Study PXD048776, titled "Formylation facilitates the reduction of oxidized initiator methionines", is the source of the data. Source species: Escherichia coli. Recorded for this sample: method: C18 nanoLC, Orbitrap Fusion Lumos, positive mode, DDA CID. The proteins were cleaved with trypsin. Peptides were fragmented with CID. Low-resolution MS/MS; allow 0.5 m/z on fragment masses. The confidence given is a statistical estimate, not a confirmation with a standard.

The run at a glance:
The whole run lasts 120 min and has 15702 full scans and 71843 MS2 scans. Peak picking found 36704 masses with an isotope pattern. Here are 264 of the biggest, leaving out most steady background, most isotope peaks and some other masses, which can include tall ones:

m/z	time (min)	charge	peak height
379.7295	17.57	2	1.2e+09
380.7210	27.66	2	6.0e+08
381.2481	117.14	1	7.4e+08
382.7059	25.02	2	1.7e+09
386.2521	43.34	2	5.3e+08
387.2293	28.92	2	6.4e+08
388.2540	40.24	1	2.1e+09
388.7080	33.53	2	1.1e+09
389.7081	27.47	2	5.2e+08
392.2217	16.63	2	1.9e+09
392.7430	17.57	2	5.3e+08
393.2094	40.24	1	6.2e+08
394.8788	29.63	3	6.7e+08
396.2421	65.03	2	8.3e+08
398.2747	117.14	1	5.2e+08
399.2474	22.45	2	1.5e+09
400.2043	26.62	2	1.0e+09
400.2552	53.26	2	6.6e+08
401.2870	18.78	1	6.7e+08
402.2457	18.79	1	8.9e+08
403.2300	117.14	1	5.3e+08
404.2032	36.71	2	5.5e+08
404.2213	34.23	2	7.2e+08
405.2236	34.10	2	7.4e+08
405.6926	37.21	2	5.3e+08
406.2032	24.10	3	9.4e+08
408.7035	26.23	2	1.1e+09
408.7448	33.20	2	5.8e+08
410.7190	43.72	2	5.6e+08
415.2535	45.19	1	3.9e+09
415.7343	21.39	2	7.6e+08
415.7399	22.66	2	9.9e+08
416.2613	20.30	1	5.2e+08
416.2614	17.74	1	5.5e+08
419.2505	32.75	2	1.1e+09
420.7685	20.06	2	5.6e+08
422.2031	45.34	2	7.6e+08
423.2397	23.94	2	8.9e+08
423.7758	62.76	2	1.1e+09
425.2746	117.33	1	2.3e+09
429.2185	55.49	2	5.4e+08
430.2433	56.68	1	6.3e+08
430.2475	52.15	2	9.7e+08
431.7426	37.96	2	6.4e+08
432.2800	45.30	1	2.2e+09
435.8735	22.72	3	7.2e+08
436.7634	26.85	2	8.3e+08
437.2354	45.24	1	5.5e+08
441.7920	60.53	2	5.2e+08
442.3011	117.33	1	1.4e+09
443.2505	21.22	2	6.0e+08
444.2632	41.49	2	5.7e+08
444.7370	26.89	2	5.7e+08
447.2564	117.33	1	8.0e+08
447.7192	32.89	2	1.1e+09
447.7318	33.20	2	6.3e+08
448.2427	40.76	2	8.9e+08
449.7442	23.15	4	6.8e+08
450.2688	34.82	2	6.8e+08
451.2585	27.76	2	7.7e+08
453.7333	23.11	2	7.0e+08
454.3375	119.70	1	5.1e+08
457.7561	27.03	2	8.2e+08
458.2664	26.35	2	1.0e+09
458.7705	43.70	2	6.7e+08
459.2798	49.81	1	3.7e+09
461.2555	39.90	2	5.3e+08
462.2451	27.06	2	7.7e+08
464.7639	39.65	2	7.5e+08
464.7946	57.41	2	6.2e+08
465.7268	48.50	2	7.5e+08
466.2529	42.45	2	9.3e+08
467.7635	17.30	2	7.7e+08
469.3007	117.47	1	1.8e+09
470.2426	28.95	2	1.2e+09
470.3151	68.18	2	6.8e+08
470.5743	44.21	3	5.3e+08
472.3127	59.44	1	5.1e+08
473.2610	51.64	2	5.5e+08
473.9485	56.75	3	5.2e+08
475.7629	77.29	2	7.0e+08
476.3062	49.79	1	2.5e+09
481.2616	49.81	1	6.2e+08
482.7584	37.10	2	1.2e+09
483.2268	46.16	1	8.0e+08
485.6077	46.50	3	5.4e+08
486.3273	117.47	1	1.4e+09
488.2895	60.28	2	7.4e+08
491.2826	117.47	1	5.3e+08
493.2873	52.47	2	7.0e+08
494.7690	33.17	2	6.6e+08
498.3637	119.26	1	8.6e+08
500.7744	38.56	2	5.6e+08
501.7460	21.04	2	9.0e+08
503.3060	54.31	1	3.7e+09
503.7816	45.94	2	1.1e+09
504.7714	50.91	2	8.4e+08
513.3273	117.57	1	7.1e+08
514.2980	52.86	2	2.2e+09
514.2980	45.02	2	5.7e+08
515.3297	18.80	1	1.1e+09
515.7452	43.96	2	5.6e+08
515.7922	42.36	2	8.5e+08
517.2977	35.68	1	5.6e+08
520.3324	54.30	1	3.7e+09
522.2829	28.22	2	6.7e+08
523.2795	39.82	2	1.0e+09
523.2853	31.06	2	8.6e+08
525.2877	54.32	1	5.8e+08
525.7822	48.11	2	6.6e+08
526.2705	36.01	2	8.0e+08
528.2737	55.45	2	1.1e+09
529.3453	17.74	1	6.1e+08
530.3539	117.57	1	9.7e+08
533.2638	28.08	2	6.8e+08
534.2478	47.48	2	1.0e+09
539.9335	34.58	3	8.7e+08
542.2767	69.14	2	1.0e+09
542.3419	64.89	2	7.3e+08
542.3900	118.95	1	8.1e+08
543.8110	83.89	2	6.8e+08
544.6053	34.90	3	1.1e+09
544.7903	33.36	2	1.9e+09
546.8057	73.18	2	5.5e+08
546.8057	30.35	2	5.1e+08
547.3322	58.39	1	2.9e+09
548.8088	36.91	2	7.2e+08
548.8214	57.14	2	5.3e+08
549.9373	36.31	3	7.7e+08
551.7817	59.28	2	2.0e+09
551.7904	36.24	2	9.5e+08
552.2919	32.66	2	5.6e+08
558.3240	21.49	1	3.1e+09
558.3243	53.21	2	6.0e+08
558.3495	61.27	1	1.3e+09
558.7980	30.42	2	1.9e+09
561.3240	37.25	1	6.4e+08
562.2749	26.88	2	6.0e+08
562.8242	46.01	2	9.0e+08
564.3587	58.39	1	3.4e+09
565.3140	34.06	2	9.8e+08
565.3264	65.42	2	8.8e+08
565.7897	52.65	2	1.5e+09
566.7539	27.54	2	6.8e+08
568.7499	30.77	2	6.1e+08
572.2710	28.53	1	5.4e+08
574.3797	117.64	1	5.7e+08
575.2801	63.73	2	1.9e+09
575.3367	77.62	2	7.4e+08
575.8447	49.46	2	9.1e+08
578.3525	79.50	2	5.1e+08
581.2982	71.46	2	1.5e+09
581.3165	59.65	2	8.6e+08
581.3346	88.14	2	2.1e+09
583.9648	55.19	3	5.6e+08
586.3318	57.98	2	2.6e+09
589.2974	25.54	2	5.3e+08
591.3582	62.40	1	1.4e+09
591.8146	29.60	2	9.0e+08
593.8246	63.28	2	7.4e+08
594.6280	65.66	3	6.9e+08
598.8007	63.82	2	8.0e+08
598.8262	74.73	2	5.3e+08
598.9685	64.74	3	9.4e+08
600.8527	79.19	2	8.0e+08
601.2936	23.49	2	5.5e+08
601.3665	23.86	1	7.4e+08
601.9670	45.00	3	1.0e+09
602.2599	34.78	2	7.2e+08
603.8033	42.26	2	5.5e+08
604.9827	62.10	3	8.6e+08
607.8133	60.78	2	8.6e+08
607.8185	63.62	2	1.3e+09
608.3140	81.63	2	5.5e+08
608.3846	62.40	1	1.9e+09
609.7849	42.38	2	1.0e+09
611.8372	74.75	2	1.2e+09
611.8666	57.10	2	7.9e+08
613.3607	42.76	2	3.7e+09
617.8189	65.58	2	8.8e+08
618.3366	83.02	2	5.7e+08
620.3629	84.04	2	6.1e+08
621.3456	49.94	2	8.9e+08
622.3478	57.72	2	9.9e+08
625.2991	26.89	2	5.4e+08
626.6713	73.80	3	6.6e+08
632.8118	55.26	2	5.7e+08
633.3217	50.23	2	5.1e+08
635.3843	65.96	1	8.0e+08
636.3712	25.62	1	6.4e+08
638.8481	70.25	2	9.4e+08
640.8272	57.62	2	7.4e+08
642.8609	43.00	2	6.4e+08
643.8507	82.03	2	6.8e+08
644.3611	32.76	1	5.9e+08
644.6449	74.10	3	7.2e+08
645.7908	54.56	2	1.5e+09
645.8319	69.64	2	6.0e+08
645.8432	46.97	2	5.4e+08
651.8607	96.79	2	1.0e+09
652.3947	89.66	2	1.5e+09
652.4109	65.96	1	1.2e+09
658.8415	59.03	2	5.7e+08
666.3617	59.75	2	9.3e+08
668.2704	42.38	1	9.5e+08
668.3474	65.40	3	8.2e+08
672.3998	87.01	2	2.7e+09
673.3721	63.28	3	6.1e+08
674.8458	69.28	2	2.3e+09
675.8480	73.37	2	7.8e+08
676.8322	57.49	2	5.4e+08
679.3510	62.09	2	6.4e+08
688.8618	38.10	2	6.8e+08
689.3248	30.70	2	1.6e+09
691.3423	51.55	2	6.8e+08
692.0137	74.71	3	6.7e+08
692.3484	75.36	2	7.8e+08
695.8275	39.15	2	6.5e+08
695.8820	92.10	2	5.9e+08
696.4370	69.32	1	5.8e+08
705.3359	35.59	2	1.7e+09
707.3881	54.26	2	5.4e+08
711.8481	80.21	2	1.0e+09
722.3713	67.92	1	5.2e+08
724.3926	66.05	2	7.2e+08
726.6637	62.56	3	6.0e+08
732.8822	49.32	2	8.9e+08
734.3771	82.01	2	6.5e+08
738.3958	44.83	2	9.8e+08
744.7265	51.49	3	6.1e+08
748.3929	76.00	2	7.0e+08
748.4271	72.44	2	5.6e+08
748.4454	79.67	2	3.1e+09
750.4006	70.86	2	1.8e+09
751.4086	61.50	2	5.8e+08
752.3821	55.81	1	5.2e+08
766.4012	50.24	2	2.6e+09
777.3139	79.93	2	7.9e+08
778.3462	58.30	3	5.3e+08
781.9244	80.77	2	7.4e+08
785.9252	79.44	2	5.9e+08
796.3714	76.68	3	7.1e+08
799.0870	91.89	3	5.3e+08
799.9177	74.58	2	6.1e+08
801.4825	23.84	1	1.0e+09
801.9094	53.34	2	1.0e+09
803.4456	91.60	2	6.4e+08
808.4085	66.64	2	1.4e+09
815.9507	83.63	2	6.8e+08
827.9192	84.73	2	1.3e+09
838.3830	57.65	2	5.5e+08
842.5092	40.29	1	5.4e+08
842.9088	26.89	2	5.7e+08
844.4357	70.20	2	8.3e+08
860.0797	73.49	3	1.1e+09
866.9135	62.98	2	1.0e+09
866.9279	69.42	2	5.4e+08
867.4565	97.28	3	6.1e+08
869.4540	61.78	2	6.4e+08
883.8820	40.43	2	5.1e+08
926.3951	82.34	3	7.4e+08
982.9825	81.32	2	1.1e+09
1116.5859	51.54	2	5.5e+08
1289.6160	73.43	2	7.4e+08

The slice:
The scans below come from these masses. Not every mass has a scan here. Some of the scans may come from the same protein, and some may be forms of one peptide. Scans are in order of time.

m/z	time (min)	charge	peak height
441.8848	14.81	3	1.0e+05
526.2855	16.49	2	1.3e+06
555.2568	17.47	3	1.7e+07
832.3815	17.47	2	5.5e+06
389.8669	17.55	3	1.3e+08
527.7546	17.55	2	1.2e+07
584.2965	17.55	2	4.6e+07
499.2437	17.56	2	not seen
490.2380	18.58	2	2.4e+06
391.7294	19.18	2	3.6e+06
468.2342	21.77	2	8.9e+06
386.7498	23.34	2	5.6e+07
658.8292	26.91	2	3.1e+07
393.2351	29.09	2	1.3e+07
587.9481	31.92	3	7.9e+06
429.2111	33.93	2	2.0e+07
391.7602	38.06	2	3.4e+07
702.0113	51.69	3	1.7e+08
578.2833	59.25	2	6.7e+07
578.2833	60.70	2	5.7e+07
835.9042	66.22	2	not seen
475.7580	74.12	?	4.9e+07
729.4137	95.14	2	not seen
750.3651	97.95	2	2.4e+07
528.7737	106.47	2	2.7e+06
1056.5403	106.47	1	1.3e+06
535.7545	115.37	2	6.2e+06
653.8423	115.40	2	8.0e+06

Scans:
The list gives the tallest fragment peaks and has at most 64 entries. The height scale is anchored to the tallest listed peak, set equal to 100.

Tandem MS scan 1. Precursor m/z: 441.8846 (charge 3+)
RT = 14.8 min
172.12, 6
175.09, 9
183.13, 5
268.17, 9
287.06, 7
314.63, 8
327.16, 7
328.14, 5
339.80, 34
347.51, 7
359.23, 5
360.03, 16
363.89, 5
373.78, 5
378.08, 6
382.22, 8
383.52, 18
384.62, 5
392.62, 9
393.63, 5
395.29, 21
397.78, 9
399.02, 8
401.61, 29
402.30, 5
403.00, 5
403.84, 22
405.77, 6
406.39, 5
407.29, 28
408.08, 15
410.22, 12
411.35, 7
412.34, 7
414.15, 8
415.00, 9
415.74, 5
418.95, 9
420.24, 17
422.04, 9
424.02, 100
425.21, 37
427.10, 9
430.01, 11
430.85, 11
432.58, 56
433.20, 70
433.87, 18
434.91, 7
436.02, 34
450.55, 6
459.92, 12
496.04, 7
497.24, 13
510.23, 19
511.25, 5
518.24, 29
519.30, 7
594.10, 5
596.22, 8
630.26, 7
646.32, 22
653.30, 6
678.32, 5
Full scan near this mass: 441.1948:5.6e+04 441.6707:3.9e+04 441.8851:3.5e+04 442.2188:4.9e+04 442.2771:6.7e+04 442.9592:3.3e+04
Marked peaks: 175.09 y1, 518.24 y4, 646.32 y5, 359.23 y6 2+, 510.23 b4, 678.32 b6, 339.80 b6 2+, 403.84 b7 2+, 414.15 y3-NH3, 436.02 precursor-H2O 3+, 519.30 y4 13C
What it could be:
1) HKEDPAQSQQR - confident, 99%

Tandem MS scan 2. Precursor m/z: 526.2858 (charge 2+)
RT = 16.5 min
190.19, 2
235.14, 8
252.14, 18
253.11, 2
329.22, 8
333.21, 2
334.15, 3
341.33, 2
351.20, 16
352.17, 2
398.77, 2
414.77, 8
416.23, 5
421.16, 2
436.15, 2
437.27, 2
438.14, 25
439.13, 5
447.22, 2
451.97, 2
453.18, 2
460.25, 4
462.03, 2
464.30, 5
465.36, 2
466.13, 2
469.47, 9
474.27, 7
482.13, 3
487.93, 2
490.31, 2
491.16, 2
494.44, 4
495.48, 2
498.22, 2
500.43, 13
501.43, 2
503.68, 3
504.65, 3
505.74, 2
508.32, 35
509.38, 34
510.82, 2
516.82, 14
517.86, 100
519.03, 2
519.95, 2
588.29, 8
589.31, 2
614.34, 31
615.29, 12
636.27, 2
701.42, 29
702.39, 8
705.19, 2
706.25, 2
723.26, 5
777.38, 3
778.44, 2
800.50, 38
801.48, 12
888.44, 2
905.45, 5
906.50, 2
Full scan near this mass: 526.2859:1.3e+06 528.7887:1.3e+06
Marked peaks: 474.27 y4, 588.29 y5, 701.42 y6, 800.50 y7, 469.47 y8 2+, 252.14 b2, 351.20 b3, 464.30 b4, 706.25 b6, 777.38 b7, 905.45 b8, 329.22 y3-NH3, 235.14 b2-NH3, 333.21 b3-H2O, 334.15 b3-NH3, 352.17 b3 13C, 465.36 b4 13C, 589.31 y5 13C, 702.39 y6 13C, 778.44 b7 13C, 801.48 y7 13C, 906.50 b8 13C
What it could be:
1) NHVINQAQK - confident, 99%

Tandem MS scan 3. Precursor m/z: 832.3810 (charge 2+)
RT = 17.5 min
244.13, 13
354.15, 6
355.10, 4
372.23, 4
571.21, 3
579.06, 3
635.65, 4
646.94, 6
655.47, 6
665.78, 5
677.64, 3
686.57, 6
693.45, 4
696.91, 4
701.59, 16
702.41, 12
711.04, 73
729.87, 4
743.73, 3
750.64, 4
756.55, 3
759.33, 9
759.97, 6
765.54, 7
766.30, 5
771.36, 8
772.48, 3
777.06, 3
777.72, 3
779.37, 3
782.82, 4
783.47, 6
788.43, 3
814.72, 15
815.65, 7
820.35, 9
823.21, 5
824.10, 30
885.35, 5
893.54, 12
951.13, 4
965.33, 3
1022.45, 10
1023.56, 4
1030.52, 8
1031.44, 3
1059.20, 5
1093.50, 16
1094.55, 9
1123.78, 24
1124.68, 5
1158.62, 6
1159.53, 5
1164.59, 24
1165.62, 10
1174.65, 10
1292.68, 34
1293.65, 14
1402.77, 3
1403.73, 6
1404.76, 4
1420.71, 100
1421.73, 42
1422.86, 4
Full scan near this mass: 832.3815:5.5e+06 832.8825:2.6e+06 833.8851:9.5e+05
Marked peaks: 244.13 y2, 372.23 y3, 779.37 y7, 893.54 y8, 1030.52 y9, 701.59 y13 2+, 771.36 b7, 885.35 b8, 1022.45 b9, 1093.50 b10, 1164.59 b11, 1292.68 b12, 1420.71 b13, 711.04 b13 2+, 759.33 b14 2+, 354.15 y3-H2O, 1402.77 b13-H2O, 1403.73 b13-NH3, 772.48 b7 13C, 1023.56 b9 13C, 1031.44 y9 13C, 1094.55 b10 13C, 1165.62 b11 13C, 1293.65 b12 13C, 1404.76 b13-NH3 13C, 1421.73 b13 13C
What it could be:
1) VYAGNEHNHAAQQPQ - confident, 99%

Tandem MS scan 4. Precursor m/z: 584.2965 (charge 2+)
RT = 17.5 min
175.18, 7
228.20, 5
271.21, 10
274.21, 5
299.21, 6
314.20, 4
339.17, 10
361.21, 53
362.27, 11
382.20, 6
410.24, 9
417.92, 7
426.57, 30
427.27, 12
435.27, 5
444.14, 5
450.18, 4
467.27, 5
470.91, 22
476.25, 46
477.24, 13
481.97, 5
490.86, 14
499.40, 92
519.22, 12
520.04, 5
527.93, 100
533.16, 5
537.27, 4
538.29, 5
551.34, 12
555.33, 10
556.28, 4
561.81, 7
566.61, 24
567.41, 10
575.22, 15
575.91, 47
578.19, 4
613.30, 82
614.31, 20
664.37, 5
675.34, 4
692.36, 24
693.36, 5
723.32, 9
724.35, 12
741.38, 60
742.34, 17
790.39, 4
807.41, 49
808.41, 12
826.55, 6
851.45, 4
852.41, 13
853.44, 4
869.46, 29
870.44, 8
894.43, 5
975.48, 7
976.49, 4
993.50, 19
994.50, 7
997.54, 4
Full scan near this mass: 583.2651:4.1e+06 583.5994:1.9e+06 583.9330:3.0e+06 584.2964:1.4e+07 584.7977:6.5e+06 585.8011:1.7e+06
Marked peaks: 175.18 y1, 274.21 y2, 361.21 y3, 476.25 y4, 613.30 y5, 741.38 y6, 869.46 y7, 435.27 y7 2+, 470.91 y8 2+, 997.54 y9, 499.40 y9 2+, 527.93 y10 2+, 228.20 b3, 299.21 b4, 427.27 b5, 555.33 b6, 692.36 b7, 807.41 b8, 894.43 b9, 993.50 b10, 723.32 y6-H2O, 724.35 y6-NH3, 851.45 y7-H2O, 852.41 y7-NH3, 410.24 b5-NH3, 537.27 b6-H2O, 538.29 b6-NH3, 675.34 b7-NH3, 790.39 b8-NH3, 975.48 b10-H2O, 271.21 a4, 664.37 a7, 575.22 precursor-H2O 2+, 362.27 y3 13C, 477.24 y4 13C, 556.28 b6 13C, 614.31 y5 13C, 693.36 b7 13C, 742.34 y6 13C, 808.41 b8 13C, 853.44 y7-NH3 13C, 870.44 y7 13C, 994.50 b10 13C
What it could be:
1) LGGAQQHDSVR - confident, 99%

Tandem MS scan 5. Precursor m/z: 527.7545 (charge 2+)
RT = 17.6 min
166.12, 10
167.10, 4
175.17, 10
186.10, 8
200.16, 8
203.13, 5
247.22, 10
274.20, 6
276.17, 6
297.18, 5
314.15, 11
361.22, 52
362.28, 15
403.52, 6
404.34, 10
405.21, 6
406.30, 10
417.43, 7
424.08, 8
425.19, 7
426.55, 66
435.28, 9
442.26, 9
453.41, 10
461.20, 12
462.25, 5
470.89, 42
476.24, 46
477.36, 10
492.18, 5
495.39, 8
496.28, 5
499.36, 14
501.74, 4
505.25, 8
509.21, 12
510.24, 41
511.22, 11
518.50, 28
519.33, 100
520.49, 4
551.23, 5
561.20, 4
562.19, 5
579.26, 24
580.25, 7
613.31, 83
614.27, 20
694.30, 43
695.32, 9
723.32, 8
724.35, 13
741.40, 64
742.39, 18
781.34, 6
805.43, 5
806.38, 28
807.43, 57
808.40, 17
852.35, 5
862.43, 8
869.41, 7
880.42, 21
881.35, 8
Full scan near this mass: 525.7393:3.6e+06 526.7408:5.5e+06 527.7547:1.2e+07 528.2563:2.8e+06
Relative to scan 4, the neutral mass is about 113.08 Da lighter. The two peak together, so the shorter may have broken off the longer in the ion source. Shared peaks include that scan's y3, y4, y5, y6, y7, y7 2+, y8 2+ and y9 2+. Shifted by that mass: scan 4's b4 to 186.10 (b3 here), b5 to 314.15 (b4 here), b6 to 442.26 (b5 here), b7 to 579.26 (b6 here), b8 to 694.30 (b7 here).
Marked peaks: 175.17 y1, 274.20 y2, 361.22 y3, 476.24 y4, 613.31 y5, 741.40 y6, 869.41 y7, 435.28 y7 2+, 470.89 y8 2+, 499.36 y9 2+, 186.10 b3, 314.15 b4, 442.26 b5, 579.26 b6, 694.30 b7, 781.34 b8, 880.42 b9, 723.32 y6-H2O, 724.35 y6-NH3, 297.18 b4-NH3, 561.20 b6-H2O, 562.19 b6-NH3, 862.43 b9-H2O, 551.23 a6, 362.28 y3 13C, 477.36 y4 13C, 580.25 b6 13C, 614.27 y5 13C, 695.32 b7 13C, 742.39 y6 13C, 881.35 b9 13C
What it could be:
1) GGAQQHDSVR - confident, 99%

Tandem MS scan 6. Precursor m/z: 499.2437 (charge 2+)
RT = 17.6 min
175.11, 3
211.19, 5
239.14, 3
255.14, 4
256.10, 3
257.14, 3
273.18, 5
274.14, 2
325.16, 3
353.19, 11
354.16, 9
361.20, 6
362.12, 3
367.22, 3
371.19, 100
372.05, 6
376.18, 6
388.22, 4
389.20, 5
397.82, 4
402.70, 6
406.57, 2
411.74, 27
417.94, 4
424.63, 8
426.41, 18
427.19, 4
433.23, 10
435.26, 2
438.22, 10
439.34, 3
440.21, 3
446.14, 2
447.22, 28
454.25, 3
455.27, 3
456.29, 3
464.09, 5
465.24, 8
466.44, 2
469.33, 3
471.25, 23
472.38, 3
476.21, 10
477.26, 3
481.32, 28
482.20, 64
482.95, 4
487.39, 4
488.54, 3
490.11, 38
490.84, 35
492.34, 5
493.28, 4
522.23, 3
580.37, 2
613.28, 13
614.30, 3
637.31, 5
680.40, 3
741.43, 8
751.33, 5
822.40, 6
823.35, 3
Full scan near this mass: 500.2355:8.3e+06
Relative to scan 5, the neutral mass is about 57.02 Da lighter. The peaks in common include scan 5's y1, y3, y4, y5 and y6. Moved by the same mass: scan 5's b6 to 522.23 (b5 here), b7 to 637.31 (b6 here).
Marked peaks: 175.11 y1, 361.20 y3, 476.21 y4, 613.28 y5, 741.43 y6, 371.19 y6 2+, 522.23 b5, 637.31 b6, 426.41 y7-H2O 2+, 239.14 b3-H2O, 367.22 b4-H2O, 490.11 precursor-H2O 2+, 477.26 y4 13C, 614.30 y5 13C
What it could be:
1) GAQQHDSVR - confident, 99%

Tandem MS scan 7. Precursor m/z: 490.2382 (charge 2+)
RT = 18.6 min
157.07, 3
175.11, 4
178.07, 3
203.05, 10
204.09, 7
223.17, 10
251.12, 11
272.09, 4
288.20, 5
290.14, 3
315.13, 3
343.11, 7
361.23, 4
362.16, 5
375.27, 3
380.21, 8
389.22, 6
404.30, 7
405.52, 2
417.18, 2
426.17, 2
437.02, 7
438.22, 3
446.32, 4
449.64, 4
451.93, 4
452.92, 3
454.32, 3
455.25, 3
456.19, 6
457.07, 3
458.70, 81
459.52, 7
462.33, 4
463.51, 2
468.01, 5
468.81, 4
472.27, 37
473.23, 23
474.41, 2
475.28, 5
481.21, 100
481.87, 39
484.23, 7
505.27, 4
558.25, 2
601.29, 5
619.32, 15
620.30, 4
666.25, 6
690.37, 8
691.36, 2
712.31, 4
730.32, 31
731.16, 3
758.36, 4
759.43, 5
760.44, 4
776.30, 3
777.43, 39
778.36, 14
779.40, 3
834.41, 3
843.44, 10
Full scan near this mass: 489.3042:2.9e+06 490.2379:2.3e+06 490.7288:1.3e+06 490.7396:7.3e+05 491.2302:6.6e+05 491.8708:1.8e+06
Marked peaks: 204.09 y2, 404.30 y4, 505.27 y5, 619.32 y6, 690.37 y7, 777.43 y8, 203.05 b2, 290.14 b3, 361.23 b4, 475.28 b5, 776.30 b8, 601.29 y6-H2O, 380.21 y8-H2O 2+, 272.09 b3-H2O, 343.11 b4-H2O, 558.25 b6-H2O, 758.36 b8-H2O, 175.11 a2, 481.21 precursor-H2O 2+, 620.30 y6 13C, 691.36 y7 13C, 778.36 y8 13C
What it could be:
1) SDSANTSLGK - confident, 99%

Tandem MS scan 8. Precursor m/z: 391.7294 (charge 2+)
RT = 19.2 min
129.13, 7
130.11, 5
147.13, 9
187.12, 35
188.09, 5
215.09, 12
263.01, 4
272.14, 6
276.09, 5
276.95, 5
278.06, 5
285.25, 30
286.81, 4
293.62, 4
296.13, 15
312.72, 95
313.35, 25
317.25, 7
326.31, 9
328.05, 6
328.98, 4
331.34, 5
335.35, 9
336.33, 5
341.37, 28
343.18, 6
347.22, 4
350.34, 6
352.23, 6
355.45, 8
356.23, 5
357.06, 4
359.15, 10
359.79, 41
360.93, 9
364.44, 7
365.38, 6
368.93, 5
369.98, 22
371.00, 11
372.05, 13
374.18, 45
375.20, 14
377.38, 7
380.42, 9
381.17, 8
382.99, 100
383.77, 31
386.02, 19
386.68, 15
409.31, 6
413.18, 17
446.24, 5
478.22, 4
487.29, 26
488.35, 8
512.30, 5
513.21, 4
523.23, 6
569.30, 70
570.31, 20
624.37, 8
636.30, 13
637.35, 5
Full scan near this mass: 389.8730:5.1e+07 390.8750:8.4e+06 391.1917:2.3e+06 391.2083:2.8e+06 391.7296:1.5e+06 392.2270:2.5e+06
Marked peaks: 147.13 y1, 317.25 y3, 374.18 y4, 487.29 y5, 624.37 y6, 312.72 y6 2+, 341.37 y7 2+, 296.13 b3, 409.31 b4, 523.23 b6, 636.30 b7, 129.13 y1-H2O, 278.06 b3-H2O, 382.99 precursor-H2O 2+, 375.20 y4 13C, 488.35 y5 13C, 637.35 b7 13C
What it could be:
1) TGHIGGIK - confident, 99%

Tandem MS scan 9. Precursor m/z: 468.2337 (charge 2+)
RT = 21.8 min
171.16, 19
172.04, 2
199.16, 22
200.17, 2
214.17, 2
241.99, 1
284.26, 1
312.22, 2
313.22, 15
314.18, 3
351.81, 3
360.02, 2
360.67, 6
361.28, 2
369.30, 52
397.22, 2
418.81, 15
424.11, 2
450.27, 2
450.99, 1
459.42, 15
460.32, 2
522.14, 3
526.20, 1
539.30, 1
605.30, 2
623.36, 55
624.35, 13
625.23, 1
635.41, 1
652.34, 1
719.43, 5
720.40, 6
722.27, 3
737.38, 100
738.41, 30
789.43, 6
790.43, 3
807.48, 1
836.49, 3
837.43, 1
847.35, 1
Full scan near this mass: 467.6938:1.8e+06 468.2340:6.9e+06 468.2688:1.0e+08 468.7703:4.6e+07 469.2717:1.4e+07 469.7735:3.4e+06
Marked peaks: 522.14 y4, 722.27 y6, 836.49 y7, 418.81 y7 2+, 214.17 b2, 459.42 precursor-H2O 2+, 837.43 y7 13C
What it could be:
1) VNSIAEM[+15.9949]R - probable, 90%

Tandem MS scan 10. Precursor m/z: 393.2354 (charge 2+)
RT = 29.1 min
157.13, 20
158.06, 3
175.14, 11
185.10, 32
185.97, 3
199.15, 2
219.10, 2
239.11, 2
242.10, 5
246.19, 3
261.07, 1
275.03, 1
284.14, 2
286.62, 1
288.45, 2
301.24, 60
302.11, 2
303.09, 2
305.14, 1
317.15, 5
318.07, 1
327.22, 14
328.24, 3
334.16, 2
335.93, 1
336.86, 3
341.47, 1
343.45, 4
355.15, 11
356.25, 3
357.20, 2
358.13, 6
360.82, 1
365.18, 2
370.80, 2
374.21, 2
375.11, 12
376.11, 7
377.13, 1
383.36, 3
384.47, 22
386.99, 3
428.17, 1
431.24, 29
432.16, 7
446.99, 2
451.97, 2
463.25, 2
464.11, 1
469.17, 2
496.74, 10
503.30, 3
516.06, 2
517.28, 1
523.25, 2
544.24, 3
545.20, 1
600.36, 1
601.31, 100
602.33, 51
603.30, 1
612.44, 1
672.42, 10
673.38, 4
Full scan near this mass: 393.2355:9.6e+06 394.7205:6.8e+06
Marked peaks: 175.14 y1, 246.19 y2, 317.15 y3, 431.24 y4, 544.24 y5, 601.31 y6, 301.24 y6 2+, 672.42 y7, 336.86 y7 2+, 185.10 b2, 242.10 b3, 355.15 b4, 469.17 b5, 327.22 a4, 157.13 a2 or y1-H2O, 384.47 precursor-H2O 2+, 356.25 b4 13C, 432.16 y4 13C, 545.20 y5 13C, 602.33 y6 13C, 673.38 y7 13C
What it could be:
1) LAGLNAAR - likely, 75%
2) LAGINAAR - unlikely, 20%
These differ only by I and L, which have the same mass.

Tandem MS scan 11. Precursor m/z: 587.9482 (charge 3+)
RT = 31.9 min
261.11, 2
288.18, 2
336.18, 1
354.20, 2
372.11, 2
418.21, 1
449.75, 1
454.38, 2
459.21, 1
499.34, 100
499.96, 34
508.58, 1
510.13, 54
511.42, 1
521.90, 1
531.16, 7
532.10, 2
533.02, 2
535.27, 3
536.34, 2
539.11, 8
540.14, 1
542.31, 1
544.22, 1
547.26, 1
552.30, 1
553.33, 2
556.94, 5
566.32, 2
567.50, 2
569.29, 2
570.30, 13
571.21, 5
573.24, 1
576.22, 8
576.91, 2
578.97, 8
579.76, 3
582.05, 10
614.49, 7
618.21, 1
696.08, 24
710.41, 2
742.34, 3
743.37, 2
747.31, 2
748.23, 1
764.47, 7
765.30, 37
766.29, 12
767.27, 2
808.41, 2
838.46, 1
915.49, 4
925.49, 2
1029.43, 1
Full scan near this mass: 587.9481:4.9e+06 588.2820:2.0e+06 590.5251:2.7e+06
Marked peaks: 742.34 y7, 499.34 y9 2+, 556.94 y10 2+, 614.49 y11 2+, 696.08 y12 2+, 764.47 y13 2+, 510.13 y13 3+, 539.11 y14 3+, 372.11 b3, 535.27 b4, 765.30 b6, 570.30 y5-H2O, 354.20 b3-H2O, 747.31 b6-H2O, 578.97 b10-H2O 2+, 582.05 precursor-H2O 3+, 743.37 y7 13C, 748.23 b6-H2O 13C, 766.29 b6 13C
What it could be:
1) FSHYDDVRPGEVGQR - confident, 99%

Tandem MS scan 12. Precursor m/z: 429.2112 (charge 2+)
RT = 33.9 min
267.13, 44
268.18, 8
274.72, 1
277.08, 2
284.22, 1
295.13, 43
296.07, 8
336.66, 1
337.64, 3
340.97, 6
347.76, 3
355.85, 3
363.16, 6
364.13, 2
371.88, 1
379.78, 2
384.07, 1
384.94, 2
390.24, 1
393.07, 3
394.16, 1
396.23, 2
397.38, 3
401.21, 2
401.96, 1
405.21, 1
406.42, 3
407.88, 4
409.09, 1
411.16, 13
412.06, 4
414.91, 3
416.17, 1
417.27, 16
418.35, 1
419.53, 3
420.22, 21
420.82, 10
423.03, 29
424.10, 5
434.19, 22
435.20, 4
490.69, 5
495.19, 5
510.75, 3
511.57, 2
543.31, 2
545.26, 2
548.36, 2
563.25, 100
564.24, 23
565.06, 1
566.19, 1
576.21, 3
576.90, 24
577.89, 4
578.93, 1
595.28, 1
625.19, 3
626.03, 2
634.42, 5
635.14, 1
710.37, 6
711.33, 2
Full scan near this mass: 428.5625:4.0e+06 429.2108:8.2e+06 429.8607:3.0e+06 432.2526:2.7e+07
Marked peaks: 363.16 y3, 434.19 y4, 563.25 y5, 710.37 y6, 295.13 b2, 495.19 b4, 417.27 y4-NH3, 545.26 y5-H2O, 267.13 a2, 396.23 a3, 420.22 precursor-H2O 2+, 364.13 y3 13C, 418.35 y4-NH3 13C, 435.20 y4 13C, 711.33 y6 13C
What it could be:
1) FFEASTR - probable, 95%

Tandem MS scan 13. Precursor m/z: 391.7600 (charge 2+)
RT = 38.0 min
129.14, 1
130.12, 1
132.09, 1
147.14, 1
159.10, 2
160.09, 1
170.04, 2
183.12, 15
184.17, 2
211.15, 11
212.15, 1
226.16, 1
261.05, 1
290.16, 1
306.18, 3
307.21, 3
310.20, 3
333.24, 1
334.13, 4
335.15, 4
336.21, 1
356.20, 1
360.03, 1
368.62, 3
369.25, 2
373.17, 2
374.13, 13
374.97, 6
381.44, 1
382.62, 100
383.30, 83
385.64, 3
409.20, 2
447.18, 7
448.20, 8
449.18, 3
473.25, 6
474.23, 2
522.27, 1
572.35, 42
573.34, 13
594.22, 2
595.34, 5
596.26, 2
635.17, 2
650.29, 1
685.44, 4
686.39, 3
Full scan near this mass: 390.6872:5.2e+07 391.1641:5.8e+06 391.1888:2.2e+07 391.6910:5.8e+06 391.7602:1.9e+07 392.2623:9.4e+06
Marked peaks: 374.13 y3, 473.25 y4, 572.35 y5, 685.44 y6, 211.15 b2, 310.20 b3, 183.12 a2, 382.62 precursor-H2O 2+, 474.23 y4 13C, 573.34 y5 13C
What it could be:
1) PIVVINK - confident, 99%

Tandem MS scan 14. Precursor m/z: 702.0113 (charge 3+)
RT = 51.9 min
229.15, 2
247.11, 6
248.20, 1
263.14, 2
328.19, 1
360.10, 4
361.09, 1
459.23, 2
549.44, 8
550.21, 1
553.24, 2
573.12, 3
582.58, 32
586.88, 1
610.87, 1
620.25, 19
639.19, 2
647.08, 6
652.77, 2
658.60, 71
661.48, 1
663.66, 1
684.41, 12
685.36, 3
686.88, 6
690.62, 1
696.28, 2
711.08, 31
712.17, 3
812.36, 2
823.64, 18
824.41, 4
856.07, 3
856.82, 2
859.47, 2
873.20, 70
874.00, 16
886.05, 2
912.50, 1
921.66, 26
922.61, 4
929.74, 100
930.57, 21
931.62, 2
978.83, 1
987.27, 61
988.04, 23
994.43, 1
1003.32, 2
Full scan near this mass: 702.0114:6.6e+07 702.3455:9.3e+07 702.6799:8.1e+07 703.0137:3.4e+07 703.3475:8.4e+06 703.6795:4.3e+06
Against scan 3, the neutral mass is about 440.26 Da heavier. The peaks in common include scan 3's b13 2+. Moved by the same mass, divided by the ion's charge: scan 3's y2 to 684.41 (y6 here), y13 2+ to 921.66 (y17 2+ here).
Marked peaks: 247.11 y2, 360.10 y3, 459.23 y4, 684.41 y6, 921.66 y17 2+, 1003.32 y18 2+, 263.14 b2, 647.08 b12 2+, 711.08 b13 2+, 823.64 b15 2+, 549.44 b15 3+, 873.20 b16 2+, 929.74 b17 2+, 620.25 b17 3+, 987.27 b18 2+, 582.58 b16 3+ or b11 2+, 658.60 b18 3+ or y12-H2O 2+, 361.09 y3 13C, 685.36 y6 13C
What it could be:
1) VYAGNEHNHAAQQPQVLDI - confident, 99%

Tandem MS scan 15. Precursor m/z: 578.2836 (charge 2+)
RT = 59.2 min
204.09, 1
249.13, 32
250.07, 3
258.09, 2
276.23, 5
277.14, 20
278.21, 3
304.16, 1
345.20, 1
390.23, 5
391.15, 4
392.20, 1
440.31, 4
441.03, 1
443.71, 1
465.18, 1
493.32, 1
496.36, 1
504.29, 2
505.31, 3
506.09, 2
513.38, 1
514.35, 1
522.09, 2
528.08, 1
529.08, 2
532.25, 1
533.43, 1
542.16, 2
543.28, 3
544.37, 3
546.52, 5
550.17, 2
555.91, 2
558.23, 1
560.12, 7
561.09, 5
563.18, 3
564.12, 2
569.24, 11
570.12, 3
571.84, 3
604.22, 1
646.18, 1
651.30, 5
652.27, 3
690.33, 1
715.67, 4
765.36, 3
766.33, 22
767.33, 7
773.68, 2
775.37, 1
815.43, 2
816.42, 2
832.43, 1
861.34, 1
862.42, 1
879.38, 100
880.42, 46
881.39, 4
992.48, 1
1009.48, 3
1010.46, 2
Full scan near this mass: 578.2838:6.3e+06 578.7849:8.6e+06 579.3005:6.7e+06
Marked peaks: 276.23 y2, 391.15 y3, 504.29 y4, 651.30 y5, 766.33 y6, 879.38 y7, 440.31 y7 2+, 277.14 b2, 390.23 b3, 505.31 b4, 652.27 b5, 765.36 b6, 1009.48 b8, 258.09 y2-H2O, 249.13 a2, 569.24 precursor-H2O 2+, 392.20 y3 13C, 767.33 y6 13C, 1010.46 b8 13C
What it could be:
1) YILDM[+15.9949]LDEK - confident, 99%

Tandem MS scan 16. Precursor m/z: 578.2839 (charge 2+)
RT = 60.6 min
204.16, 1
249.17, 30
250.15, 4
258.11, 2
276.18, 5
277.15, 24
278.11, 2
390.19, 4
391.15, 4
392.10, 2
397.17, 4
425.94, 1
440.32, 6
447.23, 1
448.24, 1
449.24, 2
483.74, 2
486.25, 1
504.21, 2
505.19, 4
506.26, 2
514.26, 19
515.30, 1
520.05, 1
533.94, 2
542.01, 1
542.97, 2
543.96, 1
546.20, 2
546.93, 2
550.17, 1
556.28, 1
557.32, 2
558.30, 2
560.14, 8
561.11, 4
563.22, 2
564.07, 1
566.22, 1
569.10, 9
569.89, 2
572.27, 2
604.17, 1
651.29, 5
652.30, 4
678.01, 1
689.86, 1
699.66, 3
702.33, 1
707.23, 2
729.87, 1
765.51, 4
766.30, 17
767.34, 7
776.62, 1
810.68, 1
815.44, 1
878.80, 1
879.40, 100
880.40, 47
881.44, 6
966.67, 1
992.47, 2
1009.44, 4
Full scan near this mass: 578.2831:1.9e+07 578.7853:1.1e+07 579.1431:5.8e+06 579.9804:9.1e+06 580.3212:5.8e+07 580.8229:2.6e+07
The same precursor as scan 15. The peaks in common include scan 15's b6, b8, y2, y3, y5, y6, y7 and y7 2+.
Marked peaks: 276.18 y2, 391.15 y3, 651.29 y5, 766.30 y6, 879.40 y7, 440.32 y7 2+, 277.15 b2, 390.19 b3, 505.19 b4, 652.30 b5, 765.51 b6, 1009.44 b8, 249.17 a2, 569.10 precursor-H2O 2+, 392.10 y3 13C, 506.26 b4 13C, 767.34 y6 13C
What it could be:
1) YILDM[+15.9949]LDEK - confident, 99%

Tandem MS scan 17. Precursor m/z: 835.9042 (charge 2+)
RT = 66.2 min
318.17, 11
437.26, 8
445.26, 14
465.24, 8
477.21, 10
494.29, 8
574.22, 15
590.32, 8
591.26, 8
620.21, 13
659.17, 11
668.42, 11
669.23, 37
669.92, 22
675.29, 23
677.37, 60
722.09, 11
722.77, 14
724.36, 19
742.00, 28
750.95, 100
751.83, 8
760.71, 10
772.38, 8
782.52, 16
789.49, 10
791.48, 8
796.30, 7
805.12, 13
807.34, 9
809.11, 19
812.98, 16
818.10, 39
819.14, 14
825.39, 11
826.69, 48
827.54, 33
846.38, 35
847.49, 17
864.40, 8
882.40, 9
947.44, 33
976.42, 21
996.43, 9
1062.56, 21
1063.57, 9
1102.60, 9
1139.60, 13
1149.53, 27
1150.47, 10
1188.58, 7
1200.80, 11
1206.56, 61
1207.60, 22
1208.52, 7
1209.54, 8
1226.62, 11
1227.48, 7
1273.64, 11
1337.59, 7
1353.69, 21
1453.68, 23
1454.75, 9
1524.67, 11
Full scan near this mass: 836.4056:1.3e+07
Marked peaks: 445.26 y4, 574.22 y5, 675.29 y6, 789.49 y7, 846.38 y8, 947.44 y9, 1062.56 y10, 1149.53 y11, 1206.56 y12, 1353.69 y13, 677.37 y13 2+, 750.95 y14 2+, 318.17 b3, 465.24 b4, 724.36 b7, 825.39 b8, 882.40 b9, 996.43 b10, 1226.62 b12, 1453.68 b14, 1524.67 b15, 772.38 y7-NH3, 1188.58 y12-H2O, 668.42 y13-H2O 2+, 742.00 y14-H2O 2+, 864.40 b9-H2O, 1209.54 b12-NH3, 437.26 a4, 494.29 a5, 807.34 b8-H2O or y15 2+, 826.69 precursor-H2O 2+, 847.49 y8 13C, 1063.57 y10 13C, 1150.47 y11 13C, 1207.60 y12 13C, 1227.48 b12 13C, 1454.75 b14 13C
What it could be:
1) GIFFGSDTGNTENIAK - confident, 99%

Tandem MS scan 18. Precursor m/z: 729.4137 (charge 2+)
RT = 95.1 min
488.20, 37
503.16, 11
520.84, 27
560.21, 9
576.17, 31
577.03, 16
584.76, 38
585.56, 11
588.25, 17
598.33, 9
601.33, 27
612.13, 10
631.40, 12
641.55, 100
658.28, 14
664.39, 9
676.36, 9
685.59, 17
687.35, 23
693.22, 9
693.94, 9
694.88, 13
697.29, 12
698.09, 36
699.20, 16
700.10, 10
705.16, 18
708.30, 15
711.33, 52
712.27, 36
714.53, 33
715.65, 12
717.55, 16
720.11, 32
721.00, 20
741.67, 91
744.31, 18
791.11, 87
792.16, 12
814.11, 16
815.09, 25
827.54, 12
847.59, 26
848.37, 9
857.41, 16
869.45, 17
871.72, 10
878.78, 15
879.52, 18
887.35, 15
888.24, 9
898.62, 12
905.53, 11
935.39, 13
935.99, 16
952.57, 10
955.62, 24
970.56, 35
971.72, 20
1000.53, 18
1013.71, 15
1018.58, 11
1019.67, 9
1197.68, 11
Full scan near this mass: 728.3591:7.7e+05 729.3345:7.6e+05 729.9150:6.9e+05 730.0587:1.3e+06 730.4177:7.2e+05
Marked peaks: 488.20 y4, 601.33 y5, 714.53 y6, 827.54 y7, 898.62 y8, 1013.71 y9, 560.21 b5, 744.31 b7, 857.41 b8, 970.56 b9, 1197.68 b11, 952.57 b9-H2O, 720.11 precursor-H2O 2+, 715.65 y6 13C, 971.72 b9 13C
What it could be:
1) TTEIDAILLNLNK - confident, 99%

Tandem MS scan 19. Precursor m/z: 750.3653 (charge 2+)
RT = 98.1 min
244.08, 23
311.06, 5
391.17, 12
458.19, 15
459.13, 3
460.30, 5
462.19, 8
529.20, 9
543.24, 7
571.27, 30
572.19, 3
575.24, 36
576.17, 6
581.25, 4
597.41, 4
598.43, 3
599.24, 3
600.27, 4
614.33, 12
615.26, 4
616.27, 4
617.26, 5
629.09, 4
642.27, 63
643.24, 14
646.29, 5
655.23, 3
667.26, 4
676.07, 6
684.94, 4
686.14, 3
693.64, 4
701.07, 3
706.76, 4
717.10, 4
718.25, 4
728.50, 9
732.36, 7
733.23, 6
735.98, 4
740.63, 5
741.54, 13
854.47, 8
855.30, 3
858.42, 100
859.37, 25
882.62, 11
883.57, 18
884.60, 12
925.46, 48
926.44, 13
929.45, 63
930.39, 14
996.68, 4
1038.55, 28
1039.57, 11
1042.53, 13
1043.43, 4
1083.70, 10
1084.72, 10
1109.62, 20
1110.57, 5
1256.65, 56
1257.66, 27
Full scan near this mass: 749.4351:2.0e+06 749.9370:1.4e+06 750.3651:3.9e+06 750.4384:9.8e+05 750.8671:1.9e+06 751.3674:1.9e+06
Marked peaks: 244.08 y2, 391.17 y3, 462.19 y4, 575.24 y5, 646.29 y6, 858.42 y8, 929.45 y9, 1042.53 y10, 311.06 b2, 458.19 b3, 571.27 b4, 642.27 b5, 854.47 b7, 925.46 b8, 1038.55 b9, 1109.62 b10, 1256.65 b11, 543.24 a4, 614.33 a5, 741.54 precursor-H2O 2+, 459.13 b3 13C, 572.19 b4 13C, 576.17 y5 13C, 643.24 b5 13C, 855.30 b7 13C, 859.37 y8 13C, 926.44 b8 13C, 930.39 y9 13C, 1039.57 b9 13C, 1043.43 y10 13C, 1110.57 b10 13C, 1257.66 b11 13C
What it could be:
1) FYFIAPDALAM[+15.9949]PQ - confident, 99%

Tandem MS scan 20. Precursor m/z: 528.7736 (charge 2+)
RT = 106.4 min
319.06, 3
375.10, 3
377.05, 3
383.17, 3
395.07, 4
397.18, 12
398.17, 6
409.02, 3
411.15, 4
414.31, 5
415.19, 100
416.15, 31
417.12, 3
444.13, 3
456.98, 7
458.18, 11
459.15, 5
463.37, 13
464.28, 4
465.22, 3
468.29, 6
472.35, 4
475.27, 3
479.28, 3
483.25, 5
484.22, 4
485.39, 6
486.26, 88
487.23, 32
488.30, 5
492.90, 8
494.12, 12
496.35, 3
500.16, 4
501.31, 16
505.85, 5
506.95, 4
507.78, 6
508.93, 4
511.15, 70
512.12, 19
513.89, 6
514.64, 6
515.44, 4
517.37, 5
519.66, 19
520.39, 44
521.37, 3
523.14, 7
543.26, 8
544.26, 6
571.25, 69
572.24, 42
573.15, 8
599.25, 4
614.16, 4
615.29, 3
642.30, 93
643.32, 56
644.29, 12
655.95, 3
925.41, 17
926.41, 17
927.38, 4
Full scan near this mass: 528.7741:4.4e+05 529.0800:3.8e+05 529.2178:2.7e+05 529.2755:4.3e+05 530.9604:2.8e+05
Against scan 19, the neutral mass is about 443.18 Da lighter. Recurring here: scan 19's b3, b4, b5 and b8. Shifted by that mass: scan 19's y8 to 415.19 (y4 here), y9 to 486.26 (y5 here), y10 to 599.25 (y6 here).
Marked peaks: 415.19 y4, 486.26 y5, 599.25 y6, 458.18 b3, 571.25 b4, 642.30 b5, 925.41 b8, 397.18 y4-H2O, 468.29 y5-H2O, 543.26 a4, 519.66 precursor-H2O 2+, 416.15 y4 13C, 487.23 y5 13C
What it could be:
1) FYFIAPDAL - probable, 95%

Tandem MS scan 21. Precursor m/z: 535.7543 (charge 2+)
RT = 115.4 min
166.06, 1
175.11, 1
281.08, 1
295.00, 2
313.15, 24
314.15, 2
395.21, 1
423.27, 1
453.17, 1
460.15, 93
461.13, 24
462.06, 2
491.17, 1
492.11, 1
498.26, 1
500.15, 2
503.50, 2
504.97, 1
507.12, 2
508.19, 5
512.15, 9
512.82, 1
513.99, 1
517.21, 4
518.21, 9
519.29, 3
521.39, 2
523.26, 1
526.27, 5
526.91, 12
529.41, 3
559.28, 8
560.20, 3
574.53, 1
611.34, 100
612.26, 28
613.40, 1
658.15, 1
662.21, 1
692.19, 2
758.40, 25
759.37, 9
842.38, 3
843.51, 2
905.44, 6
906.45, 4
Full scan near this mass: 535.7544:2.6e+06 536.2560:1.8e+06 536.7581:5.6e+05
Marked peaks: 166.06 y1, 313.15 y2, 460.15 y3, 559.28 y4, 842.38 y6, 512.15 b4, 611.34 b5, 758.40 b6, 905.44 b7, 526.91 precursor-H2O 2+, 461.13 y3 13C, 560.20 y4 13C, 612.26 b5 13C, 759.37 b6 13C, 906.45 b7 13C
What it could be:
1) LDPWVFM[+15.9949]F - confident, 99%

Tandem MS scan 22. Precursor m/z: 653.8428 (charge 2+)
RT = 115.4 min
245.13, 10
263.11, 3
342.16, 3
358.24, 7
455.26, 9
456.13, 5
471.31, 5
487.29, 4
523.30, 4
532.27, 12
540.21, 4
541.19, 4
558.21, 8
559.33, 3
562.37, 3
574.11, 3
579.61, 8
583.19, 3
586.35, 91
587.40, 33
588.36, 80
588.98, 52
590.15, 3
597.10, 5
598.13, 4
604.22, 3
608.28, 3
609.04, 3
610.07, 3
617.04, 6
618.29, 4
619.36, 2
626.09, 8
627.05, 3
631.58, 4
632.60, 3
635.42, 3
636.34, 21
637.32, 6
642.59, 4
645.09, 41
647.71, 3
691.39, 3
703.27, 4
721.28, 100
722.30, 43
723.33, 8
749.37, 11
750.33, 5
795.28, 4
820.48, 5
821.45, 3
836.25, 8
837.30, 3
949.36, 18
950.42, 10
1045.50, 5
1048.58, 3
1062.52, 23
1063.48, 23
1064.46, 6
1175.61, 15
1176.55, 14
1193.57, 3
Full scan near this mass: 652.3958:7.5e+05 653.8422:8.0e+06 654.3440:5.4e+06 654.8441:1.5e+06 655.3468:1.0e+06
Marked peaks: 471.31 y4, 586.35 y5, 749.37 y6, 820.48 y7, 487.29 b4, 558.21 b5, 721.28 b6, 836.25 b7, 1175.61 b10, 540.21 b5-H2O, 703.27 b6-H2O, 245.13 y2 or b2, 949.36 b8 or y8, 1062.52 y9 or b9, 645.09 precursor-H2O 2+, 559.33 b5 13C, 587.40 y5 13C, 722.30 b6 13C, 750.33 y6 13C, 821.45 y7 13C, 837.30 b7 13C
What it could be:
1) EDLEAYDILLL - probable, 95%

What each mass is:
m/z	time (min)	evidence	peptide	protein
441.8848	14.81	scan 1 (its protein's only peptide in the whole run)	HKEDPAQSQQR	yedI (rests on one peptide)
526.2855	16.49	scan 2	NHVINQAQK	degQ
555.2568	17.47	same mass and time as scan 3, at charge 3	VYAGNEHNHAAQQPQ	rplM
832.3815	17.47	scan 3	VYAGNEHNHAAQQPQ	rplM
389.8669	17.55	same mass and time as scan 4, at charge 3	LGGAQQHDSVR	ompW
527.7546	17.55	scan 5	GGAQQHDSVR	ompW
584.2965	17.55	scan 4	LGGAQQHDSVR	ompW
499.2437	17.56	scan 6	GAQQHDSVR	ompW
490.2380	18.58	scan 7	SDSANTSLGK	pyrB
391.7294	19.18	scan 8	TGHIGGIK	rplM
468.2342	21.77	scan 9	VNSIAEM[+15.9949]R	degQ
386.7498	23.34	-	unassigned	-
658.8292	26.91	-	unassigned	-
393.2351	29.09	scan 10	LAGLNAAR (I or L uncertain)	mnmG (or a close relative)
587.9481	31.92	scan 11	FSHYDDVRPGEVGQR	bipA
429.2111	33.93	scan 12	FFEASTR	pyrB
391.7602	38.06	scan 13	PIVVINK	bipA
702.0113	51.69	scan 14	VYAGNEHNHAAQQPQVLDI	rplM
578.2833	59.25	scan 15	YILDM[+15.9949]LDEK	pyrB
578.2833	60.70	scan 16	YILDM[+15.9949]LDEK	pyrB
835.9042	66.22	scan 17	GIFFGSDTGNTENIAK	fldA
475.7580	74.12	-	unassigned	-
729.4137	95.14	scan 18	TTEIDAILLNLNK	dgcZ
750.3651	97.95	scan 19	FYFIAPDALAM[+15.9949]PQ	pyrB
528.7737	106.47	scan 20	FYFIAPDAL	pyrB
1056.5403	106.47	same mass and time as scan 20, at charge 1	FYFIAPDAL	pyrB
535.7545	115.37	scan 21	LDPWVFM[+15.9949]F	ompW
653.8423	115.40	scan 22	EDLEAYDILLL	fldA

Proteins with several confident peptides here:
- Scans 2 and 9: 2 peptides of Periplasmic pH-dependent serine endoprotease DegQ (degQ, P39099). These scans cover residues 108-116 and 422-429 of its 455 residues.
- Scans 3, 8 and 14: 3 peptides of Large ribosomal subunit protein uL13 (rplM, P0AA12). These scans cover residues 78-85 and 124-142 of its 142 residues.
- Scans 4, 5, 6 and 21: 4 peptides of Outer membrane protein W (ompW, P0A915). These scans cover residues 188-206 of its 212 residues.
- Scans 7, 12, 15, 16, 19 and 20: 5 peptides of Aspartate carbamoyltransferase catalytic subunit (pyrB, P0A788). These scans cover residues 49-55, 75-84 and 185-206 of its 311 residues.
- Scans 11 and 13: 2 peptides of Large ribosomal subunit assembly factor BipA (bipA, P0A3B3). These scans cover residues 123-129 and 469-483 of its 607 residues.
- Scans 17 and 22: 2 peptides of Flavodoxin 1 (fldA, P61951). These scans cover residues 5-20 and 42-52 of its 176 residues.